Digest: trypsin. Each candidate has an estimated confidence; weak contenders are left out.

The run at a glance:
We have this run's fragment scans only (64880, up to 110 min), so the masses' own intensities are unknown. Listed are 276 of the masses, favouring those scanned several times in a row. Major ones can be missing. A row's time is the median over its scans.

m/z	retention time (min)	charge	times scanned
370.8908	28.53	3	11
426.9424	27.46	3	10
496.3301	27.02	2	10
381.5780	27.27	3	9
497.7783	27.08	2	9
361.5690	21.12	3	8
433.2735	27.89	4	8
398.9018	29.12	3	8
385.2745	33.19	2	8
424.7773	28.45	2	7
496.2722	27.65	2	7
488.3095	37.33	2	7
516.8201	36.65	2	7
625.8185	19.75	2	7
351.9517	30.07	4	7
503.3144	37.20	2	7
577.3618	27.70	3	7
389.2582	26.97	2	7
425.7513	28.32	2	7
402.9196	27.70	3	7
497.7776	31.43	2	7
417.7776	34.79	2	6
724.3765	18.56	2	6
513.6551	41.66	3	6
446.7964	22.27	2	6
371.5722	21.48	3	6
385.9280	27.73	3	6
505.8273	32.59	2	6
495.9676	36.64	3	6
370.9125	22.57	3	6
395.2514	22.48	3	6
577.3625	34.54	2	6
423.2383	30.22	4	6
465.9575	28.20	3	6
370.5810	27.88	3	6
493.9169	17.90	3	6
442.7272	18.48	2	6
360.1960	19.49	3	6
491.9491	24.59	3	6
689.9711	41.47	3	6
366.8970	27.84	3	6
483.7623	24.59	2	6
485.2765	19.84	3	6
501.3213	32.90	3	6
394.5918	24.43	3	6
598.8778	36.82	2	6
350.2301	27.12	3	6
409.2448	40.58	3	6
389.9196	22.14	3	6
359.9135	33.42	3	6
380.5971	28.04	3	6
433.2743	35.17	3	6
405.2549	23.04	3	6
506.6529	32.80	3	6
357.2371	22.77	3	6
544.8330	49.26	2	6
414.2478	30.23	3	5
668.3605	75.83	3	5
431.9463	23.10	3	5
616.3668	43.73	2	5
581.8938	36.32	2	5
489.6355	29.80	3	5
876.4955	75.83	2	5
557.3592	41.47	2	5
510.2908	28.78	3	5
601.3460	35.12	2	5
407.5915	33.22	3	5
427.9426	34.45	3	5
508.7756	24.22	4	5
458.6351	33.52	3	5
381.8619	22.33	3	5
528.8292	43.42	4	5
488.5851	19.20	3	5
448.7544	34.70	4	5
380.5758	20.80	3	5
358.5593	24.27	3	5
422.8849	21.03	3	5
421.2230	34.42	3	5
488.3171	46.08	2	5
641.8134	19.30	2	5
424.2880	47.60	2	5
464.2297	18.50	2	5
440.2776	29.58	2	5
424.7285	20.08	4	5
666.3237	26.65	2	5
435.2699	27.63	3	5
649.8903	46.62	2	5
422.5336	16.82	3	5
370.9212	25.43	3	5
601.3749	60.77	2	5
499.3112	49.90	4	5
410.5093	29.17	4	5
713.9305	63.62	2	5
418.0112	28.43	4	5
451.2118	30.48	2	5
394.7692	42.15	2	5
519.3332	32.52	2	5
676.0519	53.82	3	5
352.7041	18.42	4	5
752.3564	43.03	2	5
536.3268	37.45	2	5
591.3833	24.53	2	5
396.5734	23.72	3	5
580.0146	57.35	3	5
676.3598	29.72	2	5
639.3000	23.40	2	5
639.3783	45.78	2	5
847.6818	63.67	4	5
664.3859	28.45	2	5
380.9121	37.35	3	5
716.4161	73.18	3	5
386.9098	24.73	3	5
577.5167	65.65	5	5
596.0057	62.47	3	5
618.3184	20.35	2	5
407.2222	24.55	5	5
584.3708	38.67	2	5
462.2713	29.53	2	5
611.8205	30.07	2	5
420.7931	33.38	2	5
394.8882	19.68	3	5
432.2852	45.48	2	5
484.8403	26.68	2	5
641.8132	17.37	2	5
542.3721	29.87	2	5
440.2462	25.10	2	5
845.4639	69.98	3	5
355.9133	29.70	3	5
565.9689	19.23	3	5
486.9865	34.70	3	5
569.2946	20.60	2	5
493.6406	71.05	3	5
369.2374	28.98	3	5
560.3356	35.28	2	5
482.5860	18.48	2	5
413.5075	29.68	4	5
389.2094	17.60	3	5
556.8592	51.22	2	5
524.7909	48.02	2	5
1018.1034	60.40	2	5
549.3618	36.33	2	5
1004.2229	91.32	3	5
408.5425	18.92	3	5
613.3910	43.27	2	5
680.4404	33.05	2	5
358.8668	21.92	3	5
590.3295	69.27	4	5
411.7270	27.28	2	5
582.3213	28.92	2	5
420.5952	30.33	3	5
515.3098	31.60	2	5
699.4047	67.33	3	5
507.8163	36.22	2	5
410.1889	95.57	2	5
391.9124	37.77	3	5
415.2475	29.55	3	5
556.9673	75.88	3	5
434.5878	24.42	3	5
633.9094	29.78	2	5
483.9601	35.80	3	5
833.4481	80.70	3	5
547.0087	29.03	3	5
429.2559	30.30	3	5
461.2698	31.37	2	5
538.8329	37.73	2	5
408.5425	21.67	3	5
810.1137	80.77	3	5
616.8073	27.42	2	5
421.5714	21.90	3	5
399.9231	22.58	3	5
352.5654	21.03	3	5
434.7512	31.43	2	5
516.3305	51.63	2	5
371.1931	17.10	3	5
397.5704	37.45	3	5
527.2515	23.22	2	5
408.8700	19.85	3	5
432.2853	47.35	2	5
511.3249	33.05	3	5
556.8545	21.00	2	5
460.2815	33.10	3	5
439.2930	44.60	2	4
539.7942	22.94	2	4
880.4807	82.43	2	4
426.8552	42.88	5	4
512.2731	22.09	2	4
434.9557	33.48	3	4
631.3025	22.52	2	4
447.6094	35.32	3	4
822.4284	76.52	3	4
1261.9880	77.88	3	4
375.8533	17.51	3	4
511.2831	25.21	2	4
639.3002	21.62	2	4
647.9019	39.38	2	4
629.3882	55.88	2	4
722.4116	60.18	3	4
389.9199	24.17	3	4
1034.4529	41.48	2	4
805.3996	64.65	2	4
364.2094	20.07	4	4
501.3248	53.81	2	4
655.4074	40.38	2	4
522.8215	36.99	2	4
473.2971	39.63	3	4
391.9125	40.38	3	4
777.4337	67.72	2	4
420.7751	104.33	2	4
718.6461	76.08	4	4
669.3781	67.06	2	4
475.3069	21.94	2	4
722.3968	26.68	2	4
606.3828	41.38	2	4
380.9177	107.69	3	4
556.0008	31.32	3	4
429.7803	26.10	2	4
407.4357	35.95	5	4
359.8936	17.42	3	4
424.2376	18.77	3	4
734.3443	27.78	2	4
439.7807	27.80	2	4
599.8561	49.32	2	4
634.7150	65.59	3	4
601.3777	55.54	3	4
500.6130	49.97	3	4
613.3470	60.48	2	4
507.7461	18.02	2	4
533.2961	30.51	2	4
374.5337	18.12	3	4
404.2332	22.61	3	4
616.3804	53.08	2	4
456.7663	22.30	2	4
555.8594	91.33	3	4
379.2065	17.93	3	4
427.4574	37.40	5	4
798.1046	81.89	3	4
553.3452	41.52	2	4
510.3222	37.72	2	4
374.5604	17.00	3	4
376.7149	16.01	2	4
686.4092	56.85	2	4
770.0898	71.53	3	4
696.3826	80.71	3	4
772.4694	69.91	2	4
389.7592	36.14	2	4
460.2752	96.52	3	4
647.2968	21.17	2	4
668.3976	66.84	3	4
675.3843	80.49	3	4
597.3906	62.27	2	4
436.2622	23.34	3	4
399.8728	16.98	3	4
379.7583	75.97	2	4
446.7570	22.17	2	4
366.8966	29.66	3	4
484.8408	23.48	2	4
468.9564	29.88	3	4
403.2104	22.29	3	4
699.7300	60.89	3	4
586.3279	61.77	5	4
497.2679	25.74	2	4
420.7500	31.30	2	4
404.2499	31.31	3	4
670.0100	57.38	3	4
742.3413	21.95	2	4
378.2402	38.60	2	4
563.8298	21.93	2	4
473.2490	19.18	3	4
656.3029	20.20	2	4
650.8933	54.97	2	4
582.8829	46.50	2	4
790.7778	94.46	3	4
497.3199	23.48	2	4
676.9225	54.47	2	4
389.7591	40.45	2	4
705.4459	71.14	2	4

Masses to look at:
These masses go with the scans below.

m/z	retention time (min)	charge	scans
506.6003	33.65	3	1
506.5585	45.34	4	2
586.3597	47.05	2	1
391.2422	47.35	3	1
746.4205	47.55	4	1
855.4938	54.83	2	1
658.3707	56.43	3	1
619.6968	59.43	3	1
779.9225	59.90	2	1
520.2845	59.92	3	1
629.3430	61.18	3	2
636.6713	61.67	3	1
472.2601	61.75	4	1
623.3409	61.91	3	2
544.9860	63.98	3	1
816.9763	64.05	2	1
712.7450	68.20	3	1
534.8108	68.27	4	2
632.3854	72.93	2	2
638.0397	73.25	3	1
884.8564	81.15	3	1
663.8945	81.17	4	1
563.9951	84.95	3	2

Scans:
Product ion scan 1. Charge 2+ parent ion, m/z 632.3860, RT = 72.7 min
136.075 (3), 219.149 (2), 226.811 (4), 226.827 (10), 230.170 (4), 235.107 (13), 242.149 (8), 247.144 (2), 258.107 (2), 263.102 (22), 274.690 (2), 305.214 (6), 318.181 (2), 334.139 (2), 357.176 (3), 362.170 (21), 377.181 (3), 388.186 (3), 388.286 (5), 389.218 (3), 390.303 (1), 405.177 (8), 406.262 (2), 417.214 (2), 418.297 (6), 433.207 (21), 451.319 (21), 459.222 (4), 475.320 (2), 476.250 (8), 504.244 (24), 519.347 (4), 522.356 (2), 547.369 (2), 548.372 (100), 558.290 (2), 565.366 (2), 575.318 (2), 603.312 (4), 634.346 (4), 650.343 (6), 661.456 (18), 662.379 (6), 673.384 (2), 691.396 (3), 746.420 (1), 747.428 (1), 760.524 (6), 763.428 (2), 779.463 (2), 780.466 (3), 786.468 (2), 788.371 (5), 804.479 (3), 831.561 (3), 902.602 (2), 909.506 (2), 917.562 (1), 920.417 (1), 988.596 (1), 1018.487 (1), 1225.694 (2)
Interpretation: DFVAAVLPK[+304.2071]
Match confidence: confident
Peak annotations:
  219.149 internal FV-CO
  235.107 a2
  242.149 internal VAA
  247.144 internal FV
  263.102 b2
  305.214 whole tag
  318.181 internal FVA
  362.170 b3
  389.218 internal FVAA
  433.207 b4
  451.319 y1
  476.250 a5
  504.244 b5
  548.372 y2
  575.318 a6
  603.312 b6
  661.456 y3
  760.524 y4
  831.561 y5
  902.602 y6

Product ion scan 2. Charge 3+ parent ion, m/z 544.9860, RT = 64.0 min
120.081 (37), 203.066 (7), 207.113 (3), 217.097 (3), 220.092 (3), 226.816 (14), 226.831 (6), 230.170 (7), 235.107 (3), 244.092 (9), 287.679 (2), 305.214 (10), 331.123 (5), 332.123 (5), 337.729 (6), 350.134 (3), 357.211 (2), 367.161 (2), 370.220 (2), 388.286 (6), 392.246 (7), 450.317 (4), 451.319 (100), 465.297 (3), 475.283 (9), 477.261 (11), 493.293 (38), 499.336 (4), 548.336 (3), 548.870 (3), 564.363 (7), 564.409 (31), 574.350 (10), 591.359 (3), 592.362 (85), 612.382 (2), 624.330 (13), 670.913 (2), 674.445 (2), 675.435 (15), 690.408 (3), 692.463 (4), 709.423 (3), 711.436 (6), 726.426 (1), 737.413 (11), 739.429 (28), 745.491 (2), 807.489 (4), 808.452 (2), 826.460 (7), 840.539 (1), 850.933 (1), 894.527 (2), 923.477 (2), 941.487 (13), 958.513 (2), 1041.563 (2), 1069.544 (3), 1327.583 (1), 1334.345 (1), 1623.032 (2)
Interpretation: [+304.2071]-STVFSDQLK[+304.2071]
Match confidence: confident
Peak annotations:
  120.081 Imm-F
  203.066 internal SD
  207.113 internal FS-CO
  217.097 internal FS-H2O
  235.107 internal FS
  244.092 internal DQ
  305.214 whole tag
  331.123 internal SDQ
  332.123 internal FSD-H2O
  350.134 internal FSD
  392.246 b1
  451.319 y1
  465.297 a2
  475.283 b2-H2O
  493.293 b2
  564.363 a3
  574.350 b3-H2O
  592.362 b3
  675.435 y3-NH3
  692.463 y3
  711.436 a4
  739.429 b4
  807.489 y4
  808.452 b5-H2O
  826.460 b5
  894.527 y5
  923.477 b6-H2O
  941.487 b6
  1069.544 b7

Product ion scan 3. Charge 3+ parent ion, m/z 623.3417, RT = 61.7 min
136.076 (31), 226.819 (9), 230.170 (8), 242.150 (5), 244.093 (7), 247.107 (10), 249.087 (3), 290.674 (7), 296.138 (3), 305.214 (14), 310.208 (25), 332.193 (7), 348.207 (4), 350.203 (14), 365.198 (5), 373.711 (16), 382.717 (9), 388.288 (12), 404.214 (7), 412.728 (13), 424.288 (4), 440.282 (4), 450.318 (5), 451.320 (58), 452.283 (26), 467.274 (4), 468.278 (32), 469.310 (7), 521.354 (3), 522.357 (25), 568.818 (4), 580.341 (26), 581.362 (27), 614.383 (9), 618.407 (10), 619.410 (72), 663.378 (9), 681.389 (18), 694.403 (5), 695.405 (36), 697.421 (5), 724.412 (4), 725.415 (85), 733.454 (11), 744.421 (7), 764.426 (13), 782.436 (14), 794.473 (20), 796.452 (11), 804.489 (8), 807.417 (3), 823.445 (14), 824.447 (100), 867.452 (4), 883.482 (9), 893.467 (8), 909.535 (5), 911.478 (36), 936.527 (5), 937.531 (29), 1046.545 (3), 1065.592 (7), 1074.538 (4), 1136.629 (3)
Interpretation: [+304.2071]-FQTTEYPT[-18.0106]YK[+304.2071]
Match confidence: probable
Peak annotations:
  136.076 Imm-Y
  305.214 whole tag
  424.288 a1
  451.320 y1
  452.283 b1
  580.341 b2
  614.383 y2
  663.378 b3-H2O
  681.389 b3
  697.421 y3
  764.426 b4-H2O
  782.436 b4
  794.473 y4
  883.482 a5
  893.467 b5-H2O
  911.478 b5
  1046.545 a6
  1074.538 b6

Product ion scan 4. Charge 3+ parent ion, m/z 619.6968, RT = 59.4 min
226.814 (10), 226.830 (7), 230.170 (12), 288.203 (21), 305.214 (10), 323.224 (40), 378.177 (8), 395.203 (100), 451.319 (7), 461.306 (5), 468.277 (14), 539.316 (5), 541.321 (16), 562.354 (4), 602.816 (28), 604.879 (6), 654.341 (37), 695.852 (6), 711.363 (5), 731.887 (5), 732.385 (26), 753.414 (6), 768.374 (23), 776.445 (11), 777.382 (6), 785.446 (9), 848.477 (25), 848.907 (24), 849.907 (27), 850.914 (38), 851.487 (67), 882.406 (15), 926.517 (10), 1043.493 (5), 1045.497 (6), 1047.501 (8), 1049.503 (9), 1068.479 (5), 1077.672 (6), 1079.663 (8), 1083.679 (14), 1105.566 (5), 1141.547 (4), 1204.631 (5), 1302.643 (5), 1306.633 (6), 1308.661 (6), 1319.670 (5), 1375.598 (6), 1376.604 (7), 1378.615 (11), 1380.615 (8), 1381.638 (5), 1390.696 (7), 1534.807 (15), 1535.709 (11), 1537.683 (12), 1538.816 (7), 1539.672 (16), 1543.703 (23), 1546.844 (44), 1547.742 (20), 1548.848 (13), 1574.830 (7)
Interpretation: [+304.2071]-GVTVDK[+304.2071]MTELR
Match confidence: probable
Peak annotations:
  288.203 y2
  305.214 whole tag
  461.306 b2
  541.321 y6^2+
  562.354 b3
  604.879 b6^2+
  776.445 b5
  785.446 b9^2+

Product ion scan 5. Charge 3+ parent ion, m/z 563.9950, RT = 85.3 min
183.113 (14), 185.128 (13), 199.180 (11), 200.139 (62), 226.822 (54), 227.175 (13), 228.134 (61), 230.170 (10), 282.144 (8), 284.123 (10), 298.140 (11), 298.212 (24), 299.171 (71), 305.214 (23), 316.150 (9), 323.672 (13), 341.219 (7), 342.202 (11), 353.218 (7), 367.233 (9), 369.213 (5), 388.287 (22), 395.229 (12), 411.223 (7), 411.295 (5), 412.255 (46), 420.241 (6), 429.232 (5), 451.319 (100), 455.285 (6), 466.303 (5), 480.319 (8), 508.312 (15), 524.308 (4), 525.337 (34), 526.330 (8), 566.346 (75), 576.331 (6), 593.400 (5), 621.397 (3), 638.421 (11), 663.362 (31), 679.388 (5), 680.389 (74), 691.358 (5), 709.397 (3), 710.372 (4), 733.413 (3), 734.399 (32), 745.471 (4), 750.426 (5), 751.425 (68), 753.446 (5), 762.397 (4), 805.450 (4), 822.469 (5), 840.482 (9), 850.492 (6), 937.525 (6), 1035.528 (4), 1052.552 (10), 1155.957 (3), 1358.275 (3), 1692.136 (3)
Interpretation: NLALLLDSVANDK[+304.2071]
Match confidence: confident
Peak annotations:
  185.128 internal LA
  199.180 internal LL-CO
  200.139 a2
  227.175 internal LL
  228.134 b2
  282.144 b3-NH3
  298.140 internal LDS-H2O
  298.212 internal LAL
  299.171 b3
  305.214 whole tag
  316.150 internal LDS
  342.202 internal LLD
  395.229 b4-NH3
  411.295 internal LALL
  412.255 b4
  429.232 internal LLDS
  451.319 y1
  455.285 internal LLLD
  508.312 b5-NH3
  525.337 b5
  566.346 y2
  621.397 b6-NH3
  638.421 b6
  663.362 y3-NH3
  680.389 y3
  733.413 y4-H2O
  734.399 y4-NH3
  751.425 y4
  753.446 b7
  822.469 b8-H2O
  840.482 b8
  850.492 y5
  937.525 y6
  1035.528 y7-NH3
  1052.552 y7

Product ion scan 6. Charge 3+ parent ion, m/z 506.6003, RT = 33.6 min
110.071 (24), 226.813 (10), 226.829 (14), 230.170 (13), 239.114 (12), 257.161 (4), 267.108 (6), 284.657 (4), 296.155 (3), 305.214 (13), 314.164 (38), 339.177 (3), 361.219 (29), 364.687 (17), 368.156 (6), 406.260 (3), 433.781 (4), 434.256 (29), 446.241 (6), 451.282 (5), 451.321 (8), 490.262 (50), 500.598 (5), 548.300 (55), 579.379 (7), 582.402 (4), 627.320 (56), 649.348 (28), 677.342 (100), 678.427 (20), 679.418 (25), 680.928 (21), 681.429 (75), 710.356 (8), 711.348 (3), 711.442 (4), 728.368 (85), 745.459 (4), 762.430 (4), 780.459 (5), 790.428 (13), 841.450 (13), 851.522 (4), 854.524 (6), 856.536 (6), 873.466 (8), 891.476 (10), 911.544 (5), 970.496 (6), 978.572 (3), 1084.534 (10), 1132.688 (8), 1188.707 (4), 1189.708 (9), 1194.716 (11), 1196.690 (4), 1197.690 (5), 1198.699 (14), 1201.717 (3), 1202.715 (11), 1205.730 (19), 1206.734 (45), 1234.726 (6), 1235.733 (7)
Interpretation: [+304.2071]-ENEITHESVR
Match confidence: confident
Peak annotations:
  110.071 Imm-H
  239.114 internal TH
  257.161 y2-NH3
  267.108 internal HE
  305.214 whole tag
  314.164 y5^2+
  361.219 y3
  364.687 y6^2+
  368.156 internal THE
  406.260 a1
  434.256 b1
  490.262 y4
  500.598 p-H2O^3+
  548.300 b2
  627.320 y5
  649.348 a3
  677.342 b3
  710.356 y6-H2O
  711.348 y6-NH3
  728.368 y6
  762.430 a4
  790.428 b4
  841.450 y7
  873.466 b5-H2O
  891.476 b5
  970.496 y8
  1084.534 y9

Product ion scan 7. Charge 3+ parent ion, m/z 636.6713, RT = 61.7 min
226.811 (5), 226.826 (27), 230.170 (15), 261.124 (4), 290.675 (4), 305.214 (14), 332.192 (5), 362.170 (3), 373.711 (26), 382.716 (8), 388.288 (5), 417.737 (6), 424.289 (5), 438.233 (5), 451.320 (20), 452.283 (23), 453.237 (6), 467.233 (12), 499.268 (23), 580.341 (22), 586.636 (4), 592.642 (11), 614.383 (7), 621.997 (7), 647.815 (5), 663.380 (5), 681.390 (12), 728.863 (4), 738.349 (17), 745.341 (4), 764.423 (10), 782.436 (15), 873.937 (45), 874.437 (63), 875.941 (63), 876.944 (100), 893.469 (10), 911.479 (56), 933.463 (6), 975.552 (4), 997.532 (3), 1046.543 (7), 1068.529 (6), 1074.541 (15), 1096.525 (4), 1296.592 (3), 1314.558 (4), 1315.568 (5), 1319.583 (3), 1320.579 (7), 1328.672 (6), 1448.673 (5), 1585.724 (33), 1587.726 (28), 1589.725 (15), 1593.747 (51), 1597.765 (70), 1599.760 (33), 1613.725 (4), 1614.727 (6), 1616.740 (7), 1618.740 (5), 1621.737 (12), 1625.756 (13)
Interpretation: no confident match

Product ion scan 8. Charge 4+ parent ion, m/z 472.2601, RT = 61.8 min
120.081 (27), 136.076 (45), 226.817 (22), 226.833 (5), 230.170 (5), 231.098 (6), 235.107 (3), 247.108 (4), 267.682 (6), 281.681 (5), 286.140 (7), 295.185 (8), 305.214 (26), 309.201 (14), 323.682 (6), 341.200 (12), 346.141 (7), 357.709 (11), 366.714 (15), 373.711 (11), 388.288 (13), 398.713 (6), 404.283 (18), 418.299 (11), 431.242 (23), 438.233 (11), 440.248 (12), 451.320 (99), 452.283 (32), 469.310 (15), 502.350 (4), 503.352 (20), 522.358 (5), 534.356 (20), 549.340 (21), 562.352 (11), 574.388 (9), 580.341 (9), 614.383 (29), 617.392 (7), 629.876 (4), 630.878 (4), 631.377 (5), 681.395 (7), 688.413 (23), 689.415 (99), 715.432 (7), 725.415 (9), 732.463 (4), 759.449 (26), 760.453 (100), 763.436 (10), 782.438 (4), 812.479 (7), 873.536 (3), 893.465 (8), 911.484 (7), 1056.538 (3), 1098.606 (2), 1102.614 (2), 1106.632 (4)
Against scan 3, this peptide measures about 18.01 Da heavier. Recurring here: that scan's b1, b2, b3, b4, b5, y1 and y2. Shifted by that mass: that scan's y3 to 715.432, y4 to 812.479.
Interpretation: [+304.2071]-FQTTEYPTYK[+304.2071]
Match confidence: confident
Peak annotations:
  120.081 Imm-F
  136.076 Imm-Y
  305.214 whole tag
  451.320 y1
  452.283 b1
  580.341 b2
  614.383 y2
  681.395 b3
  715.432 y3
  782.438 b4
  812.479 y4
  893.465 b5-H2O
  911.484 b5
  1056.538 b6-H2O

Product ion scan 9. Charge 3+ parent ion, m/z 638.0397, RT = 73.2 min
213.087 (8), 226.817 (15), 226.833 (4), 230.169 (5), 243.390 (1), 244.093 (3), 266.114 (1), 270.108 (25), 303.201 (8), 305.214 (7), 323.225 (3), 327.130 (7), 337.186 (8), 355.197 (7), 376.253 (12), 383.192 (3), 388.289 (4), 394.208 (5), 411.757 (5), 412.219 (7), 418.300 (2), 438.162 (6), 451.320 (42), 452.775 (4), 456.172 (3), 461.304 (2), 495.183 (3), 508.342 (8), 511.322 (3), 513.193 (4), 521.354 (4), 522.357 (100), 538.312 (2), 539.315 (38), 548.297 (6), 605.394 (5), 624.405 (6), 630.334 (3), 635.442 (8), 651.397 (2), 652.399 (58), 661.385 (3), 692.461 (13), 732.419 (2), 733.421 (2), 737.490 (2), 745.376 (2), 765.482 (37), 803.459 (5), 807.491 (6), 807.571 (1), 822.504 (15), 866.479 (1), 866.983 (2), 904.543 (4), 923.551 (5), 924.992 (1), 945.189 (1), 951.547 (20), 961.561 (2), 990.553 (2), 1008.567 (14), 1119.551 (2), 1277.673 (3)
Interpretation: [+304.2071]-AYILGEGPDGIAK[+304.2071]
Match confidence: confident
Peak annotations:
  213.087 internal PD
  244.093 internal GEG
  270.108 internal GPD
  305.214 whole tag
  327.130 internal GPDG
  376.253 b1
  383.192 internal PDGI
  451.320 y1
  452.775 y6^2+
  511.322 a2
  522.357 y2
  539.315 b2
  624.405 a3
  635.442 y3
  652.399 b3
  692.461 y4
  737.490 a4
  765.482 b4
  807.491 y5
  822.504 b5
  904.543 y6
  923.551 a6
  951.547 b6
  961.561 y7
  990.553 b7-H2O
  1008.567 b7
  1277.673 b10

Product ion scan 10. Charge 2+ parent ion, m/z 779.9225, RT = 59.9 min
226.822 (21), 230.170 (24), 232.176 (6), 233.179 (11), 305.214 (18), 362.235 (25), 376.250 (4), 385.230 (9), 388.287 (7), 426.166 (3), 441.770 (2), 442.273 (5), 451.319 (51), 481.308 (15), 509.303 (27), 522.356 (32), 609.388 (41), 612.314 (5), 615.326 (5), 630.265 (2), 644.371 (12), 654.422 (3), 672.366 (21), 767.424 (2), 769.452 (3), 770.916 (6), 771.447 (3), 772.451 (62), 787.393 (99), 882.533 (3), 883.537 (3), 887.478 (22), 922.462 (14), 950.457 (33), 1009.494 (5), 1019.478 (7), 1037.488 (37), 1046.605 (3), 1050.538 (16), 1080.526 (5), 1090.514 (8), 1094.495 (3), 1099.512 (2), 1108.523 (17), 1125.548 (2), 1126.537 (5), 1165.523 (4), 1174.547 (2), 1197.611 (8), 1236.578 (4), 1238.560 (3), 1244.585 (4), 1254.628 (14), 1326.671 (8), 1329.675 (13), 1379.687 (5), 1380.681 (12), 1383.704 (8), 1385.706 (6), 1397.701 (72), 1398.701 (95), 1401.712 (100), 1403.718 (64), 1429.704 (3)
Interpretation: [+304.2071]-GFYDYSAK[+304.2071]
Match confidence: confident
Peak annotations:
  305.214 whole tag
  362.235 b1
  426.166 internal FYD
  451.319 y1
  481.308 a2
  509.303 b2
  522.356 y2
  609.388 y3
  644.371 a3
  672.366 b3
  770.916 p-H2O^2+
  772.451 y4
  787.393 b4
  887.478 y5
  922.462 a5
  950.457 b5
  1009.494 a6
  1019.478 b6-H2O
  1037.488 b6
  1050.538 y6
  1080.526 a7
  1090.514 b7-H2O
  1108.523 b7
  1197.611 y7

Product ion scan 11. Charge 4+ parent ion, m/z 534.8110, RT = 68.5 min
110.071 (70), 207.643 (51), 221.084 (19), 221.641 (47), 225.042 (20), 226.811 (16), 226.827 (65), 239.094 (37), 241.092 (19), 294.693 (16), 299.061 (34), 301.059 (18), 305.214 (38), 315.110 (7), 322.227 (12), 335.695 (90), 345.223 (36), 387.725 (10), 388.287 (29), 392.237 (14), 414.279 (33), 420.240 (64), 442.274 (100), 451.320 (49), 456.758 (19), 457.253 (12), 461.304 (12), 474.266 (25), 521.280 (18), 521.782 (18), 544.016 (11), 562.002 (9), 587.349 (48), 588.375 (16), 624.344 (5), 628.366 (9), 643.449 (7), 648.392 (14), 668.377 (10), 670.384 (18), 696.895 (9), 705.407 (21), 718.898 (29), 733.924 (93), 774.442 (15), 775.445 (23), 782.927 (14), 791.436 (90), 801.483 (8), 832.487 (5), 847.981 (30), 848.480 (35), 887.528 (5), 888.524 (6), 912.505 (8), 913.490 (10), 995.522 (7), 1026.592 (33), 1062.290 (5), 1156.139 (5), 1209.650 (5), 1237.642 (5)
Interpretation: [+304.2071]-HLDGNIRPQTILELGR
Match confidence: confident
Peak annotations:
  110.071 Imm-H
  221.641 b1^2+
  305.214 whole tag
  335.695 b3^2+
  345.223 y3
  392.237 y7-H2O^2+
  414.279 a1
  442.274 b1
  456.758 y8-NH3^2+
  474.266 y4
  587.349 y5
  648.392 y11^2+
  668.377 b9^2+
  670.384 b3
  696.895 y12-NH3^2+
  705.407 y12^2+
  718.898 b10^2+
  733.924 y13^2+
  775.445 b11^2+
  782.927 y14-NH3^2+
  791.436 y14^2+
  801.483 y7
  847.981 y15^2+
  848.480 y15^2+ M+1
  912.505 y8-NH3
  1026.592 y9

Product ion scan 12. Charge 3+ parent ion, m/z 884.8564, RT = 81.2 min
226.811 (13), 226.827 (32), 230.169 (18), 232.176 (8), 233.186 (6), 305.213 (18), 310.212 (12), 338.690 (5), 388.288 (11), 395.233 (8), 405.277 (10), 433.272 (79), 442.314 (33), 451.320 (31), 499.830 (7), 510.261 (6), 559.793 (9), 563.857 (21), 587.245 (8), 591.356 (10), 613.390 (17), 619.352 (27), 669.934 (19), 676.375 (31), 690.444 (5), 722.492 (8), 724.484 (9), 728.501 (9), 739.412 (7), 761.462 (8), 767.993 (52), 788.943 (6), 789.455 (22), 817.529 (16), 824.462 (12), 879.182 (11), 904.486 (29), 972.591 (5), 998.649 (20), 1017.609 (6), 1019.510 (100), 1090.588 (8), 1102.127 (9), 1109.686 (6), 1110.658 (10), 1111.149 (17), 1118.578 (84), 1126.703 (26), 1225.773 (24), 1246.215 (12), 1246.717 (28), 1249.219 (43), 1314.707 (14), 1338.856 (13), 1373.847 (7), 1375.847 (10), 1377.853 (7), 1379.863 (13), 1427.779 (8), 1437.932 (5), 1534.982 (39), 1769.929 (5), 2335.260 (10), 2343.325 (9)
Interpretation: [+304.2071]-QWGIDDVPVIVQDK[+304.2071]K[+304.2071]
Match confidence: confident
Peak annotations:
  305.213 whole tag
  310.212 internal PVI
  405.277 a1
  433.272 b1
  442.314 y2^2+
  451.320 y1
  499.830 y3^2+
  563.857 y4^2+
  591.356 a2
  613.390 y5^2+
  619.352 b2
  669.934 y6^2+
  676.375 b3
  761.462 a4
  767.993 y8^2+
  789.455 b4
  817.529 y9^2+
  879.182 p-NH3^3+
  904.486 b5
  998.649 y3
  1017.609 y13^2+
  1019.510 b6
  1090.588 a7
  1102.127 y14-NH3^2+
  1109.686 y4-NH3
  1110.658 y14^2+
  1118.578 b7
  1126.703 y4
  1225.773 y5
  1314.707 b9
  1338.856 y6
  1427.779 b10
  1437.932 y7
  1534.982 y8
  1769.929 b13

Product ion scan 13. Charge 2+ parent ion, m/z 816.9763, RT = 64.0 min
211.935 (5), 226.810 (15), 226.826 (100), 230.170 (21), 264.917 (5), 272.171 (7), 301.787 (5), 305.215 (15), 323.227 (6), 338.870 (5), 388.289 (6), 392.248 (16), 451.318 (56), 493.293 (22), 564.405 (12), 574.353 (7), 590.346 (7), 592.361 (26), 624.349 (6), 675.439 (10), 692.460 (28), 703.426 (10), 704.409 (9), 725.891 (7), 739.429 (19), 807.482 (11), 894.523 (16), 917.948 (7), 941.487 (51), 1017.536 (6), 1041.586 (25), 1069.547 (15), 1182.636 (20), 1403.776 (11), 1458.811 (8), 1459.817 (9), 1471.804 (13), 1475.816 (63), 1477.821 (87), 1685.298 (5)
The same neutral mass as scan 2, in a different charge state and at about the same time. Recurring here: that scan's b3, b4, b6, b7, y1, y3, y4 and y5.
Interpretation: [+304.2071]-STVFSDQLK[+304.2071]
Match confidence: confident
Peak annotations:
  305.215 whole tag
  392.248 b1
  451.318 y1
  493.293 b2
  564.405 y2
  574.353 b3-H2O
  592.361 b3
  675.439 y3-NH3
  692.460 y3
  739.429 b4
  807.482 y4
  894.523 y5
  941.487 b6
  1041.586 y6
  1069.547 b7
  1182.636 b8

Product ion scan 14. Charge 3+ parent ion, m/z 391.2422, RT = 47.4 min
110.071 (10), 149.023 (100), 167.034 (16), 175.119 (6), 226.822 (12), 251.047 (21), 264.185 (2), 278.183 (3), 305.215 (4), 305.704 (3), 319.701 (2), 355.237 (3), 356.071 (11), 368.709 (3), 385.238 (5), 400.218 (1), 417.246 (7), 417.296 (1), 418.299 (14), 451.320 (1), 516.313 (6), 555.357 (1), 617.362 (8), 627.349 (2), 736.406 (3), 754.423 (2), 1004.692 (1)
Interpretation: [+304.2071]-LHTVLER
Match confidence: confident
Peak annotations:
  110.071 Imm-H
  175.119 y1
  278.183 b2^2+
  305.215 whole tag
  319.701 b3-H2O^2+
  368.709 y6-H2O^2+
  385.238 p-H2O^3+
  400.218 y3-NH3
  417.246 y3
  418.299 b1
  516.313 y4
  555.357 b2
  617.362 y5
  736.406 y6-H2O
  754.423 y6

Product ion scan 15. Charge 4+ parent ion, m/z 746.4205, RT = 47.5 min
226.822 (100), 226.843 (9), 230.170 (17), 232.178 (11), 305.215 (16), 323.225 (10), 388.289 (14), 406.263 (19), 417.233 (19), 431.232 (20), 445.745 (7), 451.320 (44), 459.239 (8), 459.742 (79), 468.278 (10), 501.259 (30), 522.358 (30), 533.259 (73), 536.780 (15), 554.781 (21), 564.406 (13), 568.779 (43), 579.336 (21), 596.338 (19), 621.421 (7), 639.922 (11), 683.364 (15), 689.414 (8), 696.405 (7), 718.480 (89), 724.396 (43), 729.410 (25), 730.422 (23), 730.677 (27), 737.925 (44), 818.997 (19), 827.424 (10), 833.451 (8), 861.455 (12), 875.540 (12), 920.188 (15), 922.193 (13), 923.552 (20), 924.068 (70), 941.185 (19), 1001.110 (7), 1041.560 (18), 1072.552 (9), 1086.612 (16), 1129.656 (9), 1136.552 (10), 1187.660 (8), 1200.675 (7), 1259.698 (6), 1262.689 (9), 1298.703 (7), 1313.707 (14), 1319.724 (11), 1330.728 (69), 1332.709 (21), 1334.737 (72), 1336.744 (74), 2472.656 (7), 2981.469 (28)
Interpretation: [+304.2071]-YQQHGM[+15.9949]APLTQEQK[+304.2071]PVAK[+304.2071]
Match confidence: confident
Peak annotations:
  305.215 whole tag
  431.232 b4^2+
  451.320 y1
  459.742 b5^2+
  468.278 b1
  522.358 y2
  533.259 b6^2+
  568.779 b7^2+
  596.338 b2
  621.421 y3
  639.922 y6^2+
  696.405 a3
  718.480 y4
  724.396 b3
  730.422 p-CH4SO^4+
  730.677 p-CH4SO^4+ M+1
  818.997 y9^2+
  861.455 b4
  875.540 y10^2+
  924.068 y11^2+
  1072.552 b7-CH4SO
  1136.552 b7

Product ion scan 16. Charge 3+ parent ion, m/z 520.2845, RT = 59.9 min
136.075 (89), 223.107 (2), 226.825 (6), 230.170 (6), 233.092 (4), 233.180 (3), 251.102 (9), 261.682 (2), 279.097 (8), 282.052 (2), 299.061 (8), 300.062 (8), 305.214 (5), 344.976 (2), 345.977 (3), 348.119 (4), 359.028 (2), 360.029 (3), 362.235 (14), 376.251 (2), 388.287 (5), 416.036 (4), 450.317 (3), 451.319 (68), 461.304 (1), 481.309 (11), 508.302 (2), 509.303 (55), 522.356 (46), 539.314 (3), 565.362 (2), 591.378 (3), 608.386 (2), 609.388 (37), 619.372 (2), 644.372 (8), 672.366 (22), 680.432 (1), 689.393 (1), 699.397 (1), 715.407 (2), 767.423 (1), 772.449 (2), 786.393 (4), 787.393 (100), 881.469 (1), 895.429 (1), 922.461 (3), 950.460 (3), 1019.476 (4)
The same neutral mass as scan 10, at another charge and at about the same time. Shared peaks include that scan's b2, b3, b4, b5, y1, y2, y3 and y4.
Interpretation: [+304.2071]-GFYDYSAK[+304.2071]
Match confidence: confident
Peak annotations:
  136.075 Imm-Y
  223.107 internal YS-CO
  233.092 internal YS-H2O
  251.102 internal YS
  261.682 y2^2+
  279.097 internal YD
  305.214 whole tag
  362.235 b1
  451.319 y1
  481.309 a2
  509.303 b2
  522.356 y2
  591.378 y3-H2O
  609.388 y3
  644.372 a3
  672.366 b3
  772.449 y4
  787.393 b4
  922.461 a5
  950.460 b5
  1019.476 b6-H2O

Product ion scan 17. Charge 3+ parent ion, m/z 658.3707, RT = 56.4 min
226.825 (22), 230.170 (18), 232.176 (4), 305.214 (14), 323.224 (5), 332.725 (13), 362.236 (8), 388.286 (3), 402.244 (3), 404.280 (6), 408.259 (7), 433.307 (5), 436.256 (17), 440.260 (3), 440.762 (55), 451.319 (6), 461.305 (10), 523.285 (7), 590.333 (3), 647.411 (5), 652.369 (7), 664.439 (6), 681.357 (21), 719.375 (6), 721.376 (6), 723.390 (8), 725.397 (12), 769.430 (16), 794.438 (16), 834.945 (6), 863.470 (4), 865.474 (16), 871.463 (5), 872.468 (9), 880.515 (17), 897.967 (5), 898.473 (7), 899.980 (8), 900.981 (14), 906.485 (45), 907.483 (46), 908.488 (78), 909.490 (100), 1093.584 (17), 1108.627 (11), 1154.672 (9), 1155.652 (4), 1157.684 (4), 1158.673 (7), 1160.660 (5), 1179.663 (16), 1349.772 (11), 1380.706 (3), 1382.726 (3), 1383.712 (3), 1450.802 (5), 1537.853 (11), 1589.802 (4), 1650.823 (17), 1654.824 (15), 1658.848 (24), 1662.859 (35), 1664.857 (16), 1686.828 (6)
Interpretation: [+304.2071]-MSTGLALDSEGK[+304.2071]R
Match confidence: confident
Peak annotations:
  305.214 whole tag
  332.725 y3^2+
  408.259 a1
  436.256 b1
  440.762 y5^2+
  523.285 b2
  590.333 y8^2+
  647.411 y3-NH3
  652.369 p-H2O^3+
  664.439 y3
  681.357 b4
  769.430 y12^2+
  794.438 b5
  865.474 b6
  880.515 y5
  899.980 b12^2+
  1093.584 b8
  1108.627 y7
  1179.663 y8
  1349.772 y10
  1450.802 y11
  1537.853 y12

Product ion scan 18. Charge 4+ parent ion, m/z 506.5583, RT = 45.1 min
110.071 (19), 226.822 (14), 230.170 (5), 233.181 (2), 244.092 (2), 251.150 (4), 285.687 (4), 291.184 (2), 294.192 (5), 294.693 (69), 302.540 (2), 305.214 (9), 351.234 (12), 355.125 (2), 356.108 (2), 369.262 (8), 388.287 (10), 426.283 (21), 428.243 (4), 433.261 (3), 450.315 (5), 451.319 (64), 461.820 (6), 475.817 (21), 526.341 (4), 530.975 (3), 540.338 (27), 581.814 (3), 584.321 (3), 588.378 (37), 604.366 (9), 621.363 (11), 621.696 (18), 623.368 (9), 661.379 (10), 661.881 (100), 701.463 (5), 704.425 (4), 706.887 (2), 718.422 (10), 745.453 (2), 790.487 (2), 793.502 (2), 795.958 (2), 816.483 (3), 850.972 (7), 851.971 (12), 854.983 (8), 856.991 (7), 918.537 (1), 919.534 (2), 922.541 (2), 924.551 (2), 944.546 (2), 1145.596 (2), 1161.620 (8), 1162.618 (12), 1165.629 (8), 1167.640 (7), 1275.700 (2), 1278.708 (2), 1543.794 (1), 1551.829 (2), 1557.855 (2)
Interpretation: [+304.2071]-K[+304.2071]NVEQDIHK[+304.2071]
Match confidence: confident
Peak annotations:
  110.071 Imm-H
  244.092 internal QD
  251.150 internal IH
  294.693 y2^2+
  305.214 whole tag
  351.234 y3^2+
  369.262 b1^2+
  426.283 b2^2+
  451.319 y1
  475.817 b3^2+
  540.338 b4^2+
  588.378 y2
  604.366 b5^2+
  661.881 b6^2+
  701.463 y3
  718.422 b7^2+
  816.483 y4
  944.546 y5

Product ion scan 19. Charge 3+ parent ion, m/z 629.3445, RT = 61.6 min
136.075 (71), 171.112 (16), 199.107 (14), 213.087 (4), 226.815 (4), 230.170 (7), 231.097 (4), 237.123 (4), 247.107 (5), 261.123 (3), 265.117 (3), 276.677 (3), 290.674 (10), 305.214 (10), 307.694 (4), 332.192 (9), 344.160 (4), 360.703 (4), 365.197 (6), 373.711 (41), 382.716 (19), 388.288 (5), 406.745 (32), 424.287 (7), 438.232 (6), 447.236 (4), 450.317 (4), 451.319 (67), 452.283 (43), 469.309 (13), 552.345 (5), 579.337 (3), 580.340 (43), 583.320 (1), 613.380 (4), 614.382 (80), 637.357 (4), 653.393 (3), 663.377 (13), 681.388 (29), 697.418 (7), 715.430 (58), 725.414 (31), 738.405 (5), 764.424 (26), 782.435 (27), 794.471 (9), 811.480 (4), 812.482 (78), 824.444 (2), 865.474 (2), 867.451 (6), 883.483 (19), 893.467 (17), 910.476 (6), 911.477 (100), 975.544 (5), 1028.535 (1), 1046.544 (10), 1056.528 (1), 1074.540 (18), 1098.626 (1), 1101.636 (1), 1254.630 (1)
Same neutral mass as scan 8, in a different charge state and at about the same time. Shared peaks include that scan's b2, b3, b4, b5, y1, y2, y3 and y4.
Interpretation: [+304.2071]-FQTTEYPTYK[+304.2071]
Match confidence: confident
Peak annotations:
  136.075 Imm-Y
  171.112 internal PT-CO
  199.107 internal PT
  213.087 internal TE-H2O
  231.097 internal TE
  237.123 internal TY-CO
  247.107 internal TY-H2O
  261.123 internal YP
  265.117 internal TY
  305.214 whole tag
  307.694 y2^2+
  406.745 y4^2+
  424.287 a1
  451.319 y1
  452.283 b1
  552.345 a2
  580.340 b2
  614.382 y2
  653.393 a3
  663.377 b3-H2O
  681.388 b3
  697.418 y3-H2O
  715.430 y3
  764.424 b4-H2O
  782.435 b4
  794.471 y4-H2O
  812.482 y4
  883.483 a5
  893.467 b5-H2O
  911.477 b5
  975.544 y5
  1046.544 a6
  1056.528 b6-H2O
  1074.540 b6
  1254.630 b8-H2O

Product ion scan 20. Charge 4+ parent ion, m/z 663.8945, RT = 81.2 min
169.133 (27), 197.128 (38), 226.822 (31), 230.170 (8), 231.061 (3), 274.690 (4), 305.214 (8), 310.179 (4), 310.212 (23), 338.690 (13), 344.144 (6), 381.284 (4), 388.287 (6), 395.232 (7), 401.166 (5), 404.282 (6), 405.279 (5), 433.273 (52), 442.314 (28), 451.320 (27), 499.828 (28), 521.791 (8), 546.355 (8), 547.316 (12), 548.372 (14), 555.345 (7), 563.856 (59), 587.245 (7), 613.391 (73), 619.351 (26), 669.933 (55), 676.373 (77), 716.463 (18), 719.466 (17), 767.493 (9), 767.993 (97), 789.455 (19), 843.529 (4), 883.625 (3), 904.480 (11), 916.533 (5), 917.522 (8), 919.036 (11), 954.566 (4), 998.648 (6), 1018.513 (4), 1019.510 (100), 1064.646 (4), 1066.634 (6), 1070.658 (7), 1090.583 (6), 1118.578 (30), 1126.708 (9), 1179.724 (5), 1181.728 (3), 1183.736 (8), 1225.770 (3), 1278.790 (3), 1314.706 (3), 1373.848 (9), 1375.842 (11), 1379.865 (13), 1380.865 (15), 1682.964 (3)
The same neutral mass as scan 12, at another charge and at about the same time. The peaks in common include that scan's y3, y3^2+, y4, y4^2+, y5, y5^2+, y6^2+ and y8^2+.
Interpretation: [+304.2071]-QWGIDDVPVIVQDK[+304.2071]K[+304.2071]
Match confidence: confident
Peak annotations:
  169.133 internal VP-CO
  197.128 internal VP
  231.061 internal DD
  305.214 whole tag
  310.212 internal PVI
  344.144 internal IDD
  401.166 internal GIDD
  405.279 a1
  433.273 b1
  442.314 y2^2+
  451.320 y1
  499.828 y3^2+
  555.345 y4-NH3^2+
  563.856 y4^2+
  613.391 y5^2+
  619.351 b2
  669.933 y6^2+
  676.373 b3
  719.466 y7^2+
  767.993 y8^2+
  789.455 b4
  883.625 y2
  904.480 b5
  998.648 y3
  1019.510 b6
  1090.583 a7
  1118.578 b7
  1126.708 y4
  1225.770 y5
  1314.706 b9

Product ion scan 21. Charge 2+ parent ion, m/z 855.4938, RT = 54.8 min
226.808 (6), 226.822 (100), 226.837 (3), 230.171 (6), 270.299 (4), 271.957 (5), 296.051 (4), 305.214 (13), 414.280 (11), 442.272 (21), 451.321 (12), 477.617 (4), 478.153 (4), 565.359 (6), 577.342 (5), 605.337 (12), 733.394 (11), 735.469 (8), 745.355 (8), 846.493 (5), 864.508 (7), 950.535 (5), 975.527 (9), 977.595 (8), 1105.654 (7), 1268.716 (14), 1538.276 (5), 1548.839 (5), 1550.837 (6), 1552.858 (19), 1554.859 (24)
Interpretation: [+304.2071]-HYGALQ[+0.9840]GLNK[+304.2071]
Match confidence: confident
Peak annotations:
  305.214 whole tag
  414.280 a1
  442.272 b1
  451.321 y1
  565.359 y2
  577.342 a2
  605.337 b2
  733.394 b4
  735.469 y4
  864.508 y5
  975.527 b6
  977.595 y6
  1105.654 y8
  1268.716 y9

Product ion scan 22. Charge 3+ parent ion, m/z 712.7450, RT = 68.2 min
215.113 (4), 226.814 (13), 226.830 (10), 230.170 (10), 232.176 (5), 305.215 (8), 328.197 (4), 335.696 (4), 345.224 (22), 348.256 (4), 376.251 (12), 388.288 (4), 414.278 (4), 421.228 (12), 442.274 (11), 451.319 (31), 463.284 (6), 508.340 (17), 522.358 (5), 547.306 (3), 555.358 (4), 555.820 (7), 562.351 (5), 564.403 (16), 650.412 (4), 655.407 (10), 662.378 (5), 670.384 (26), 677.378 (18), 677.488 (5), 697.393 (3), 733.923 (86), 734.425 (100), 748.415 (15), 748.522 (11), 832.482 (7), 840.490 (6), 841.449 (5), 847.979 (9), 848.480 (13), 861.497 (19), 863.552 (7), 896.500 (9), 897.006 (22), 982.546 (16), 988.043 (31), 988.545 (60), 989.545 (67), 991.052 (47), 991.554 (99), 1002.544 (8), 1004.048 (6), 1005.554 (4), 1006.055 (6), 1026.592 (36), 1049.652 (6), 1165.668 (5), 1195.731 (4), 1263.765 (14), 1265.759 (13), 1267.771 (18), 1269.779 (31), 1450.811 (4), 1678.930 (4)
The same neutral mass as scan 11, at another charge and at about the same time. Recurring here: scan 11's b1, b3, b3^2+, y3, y9, y13^2+ and y15^2+.
Interpretation: [+304.2071]-HLDGNIRPQTILELGR
Match confidence: probable
Peak annotations:
  215.113 y2-NH3
  305.215 whole tag
  328.197 y3-NH3
  335.696 b3^2+
  345.224 y3
  414.278 a1
  421.228 b5^2+
  442.274 b1
  547.306 b7-NH3^2+
  555.358 b2
  555.820 b7^2+
  670.384 b3
  733.923 y13^2+
  734.425 y13^2+ M+1
  841.449 b5
  847.979 y15^2+
  848.480 y15^2+ M+1
  896.500 b13^2+
  1026.592 y9
  1165.668 y10-NH3
Probably co-isolated: [+304.2071]-ASVDAILK[+304.2071] (2+, m/z 712.95): y1 451.319, b2 463.284, b3 562.351, y2 564.403, b4 677.378, y3 677.488, b5 748.415, y4 748.522, b6 861.497, y5 863.552, y7 1049.652

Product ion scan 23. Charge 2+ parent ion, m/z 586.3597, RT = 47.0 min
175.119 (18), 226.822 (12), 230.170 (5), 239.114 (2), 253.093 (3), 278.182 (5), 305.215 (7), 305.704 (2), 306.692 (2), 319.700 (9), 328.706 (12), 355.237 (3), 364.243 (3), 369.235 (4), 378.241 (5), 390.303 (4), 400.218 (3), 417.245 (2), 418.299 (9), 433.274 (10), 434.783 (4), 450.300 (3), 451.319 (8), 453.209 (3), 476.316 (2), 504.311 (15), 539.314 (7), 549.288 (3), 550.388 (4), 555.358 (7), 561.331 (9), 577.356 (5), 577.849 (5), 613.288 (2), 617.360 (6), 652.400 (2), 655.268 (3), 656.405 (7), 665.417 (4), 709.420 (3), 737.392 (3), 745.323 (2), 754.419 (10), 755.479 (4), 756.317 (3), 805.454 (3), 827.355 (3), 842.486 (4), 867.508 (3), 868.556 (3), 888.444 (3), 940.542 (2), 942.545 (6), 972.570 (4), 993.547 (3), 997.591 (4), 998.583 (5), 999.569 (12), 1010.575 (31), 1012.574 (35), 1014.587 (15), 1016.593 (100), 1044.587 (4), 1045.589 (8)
The same neutral mass as scan 14, in a different charge state and at about the same time. Recurring here: that scan's b1, b2, y1, y3, y5 and y6.
Interpretation: [+304.2071]-LHTVLER
Match confidence: confident
Peak annotations:
  175.119 y1
  305.215 whole tag
  369.235 b4-H2O^2+
  378.241 b4^2+
  390.303 a1
  400.218 y3-NH3
  417.245 y3
  418.299 b1
  434.783 b5^2+
  555.358 b2
  577.356 p-H2O^2+
  577.849 p-NH3^2+
  617.360 y5
  656.405 b3
  737.392 y6-NH3
  754.419 y6
  755.479 b4
  868.556 b5
  997.591 b6
Probably co-isolated: [+304.2071]-QQIEEATSDYDR (3+, m/z 586.95): y3 453.209, b2 561.331, y5 655.268, y6 756.317, y7 827.355

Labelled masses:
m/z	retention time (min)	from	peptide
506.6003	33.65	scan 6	[+304.2071]-ENEITHESVR
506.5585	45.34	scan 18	[+304.2071]-K[+304.2071]NVEQDIHK[+304.2071]
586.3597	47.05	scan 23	[+304.2071]-LHTVLER
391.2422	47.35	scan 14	[+304.2071]-LHTVLER
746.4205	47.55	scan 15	[+304.2071]-YQQHGM[+15.9949]APLTQEQK[+304.2071]PVAK[+304.2071]
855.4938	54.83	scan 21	[+304.2071]-HYGALQ[+0.9840]GLNK[+304.2071]
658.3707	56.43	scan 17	[+304.2071]-MSTGLALDSEGK[+304.2071]R
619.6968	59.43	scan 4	[+304.2071]-GVTVDK[+304.2071]MTELR
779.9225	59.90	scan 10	[+304.2071]-GFYDYSAK[+304.2071]
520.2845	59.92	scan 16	[+304.2071]-GFYDYSAK[+304.2071]
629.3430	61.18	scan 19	[+304.2071]-FQTTEYPTYK[+304.2071]
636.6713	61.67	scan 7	unlabelled
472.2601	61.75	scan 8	[+304.2071]-FQTTEYPTYK[+304.2071]
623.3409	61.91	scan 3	[+304.2071]-FQTTEYPT[-18.0106]YK[+304.2071]
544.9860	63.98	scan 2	[+304.2071]-STVFSDQLK[+304.2071]
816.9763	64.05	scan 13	[+304.2071]-STVFSDQLK[+304.2071]
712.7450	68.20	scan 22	[+304.2071]-HLDGNIRPQTILELGR
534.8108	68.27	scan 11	[+304.2071]-HLDGNIRPQTILELGR
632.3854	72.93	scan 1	DFVAAVLPK[+304.2071]
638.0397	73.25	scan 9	[+304.2071]-AYILGEGPDGIAK[+304.2071]
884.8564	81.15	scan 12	[+304.2071]-QWGIDDVPVIVQDK[+304.2071]K[+304.2071]
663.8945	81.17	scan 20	[+304.2071]-QWGIDDVPVIVQDK[+304.2071]K[+304.2071]
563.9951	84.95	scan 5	NLALLLDSVANDK[+304.2071]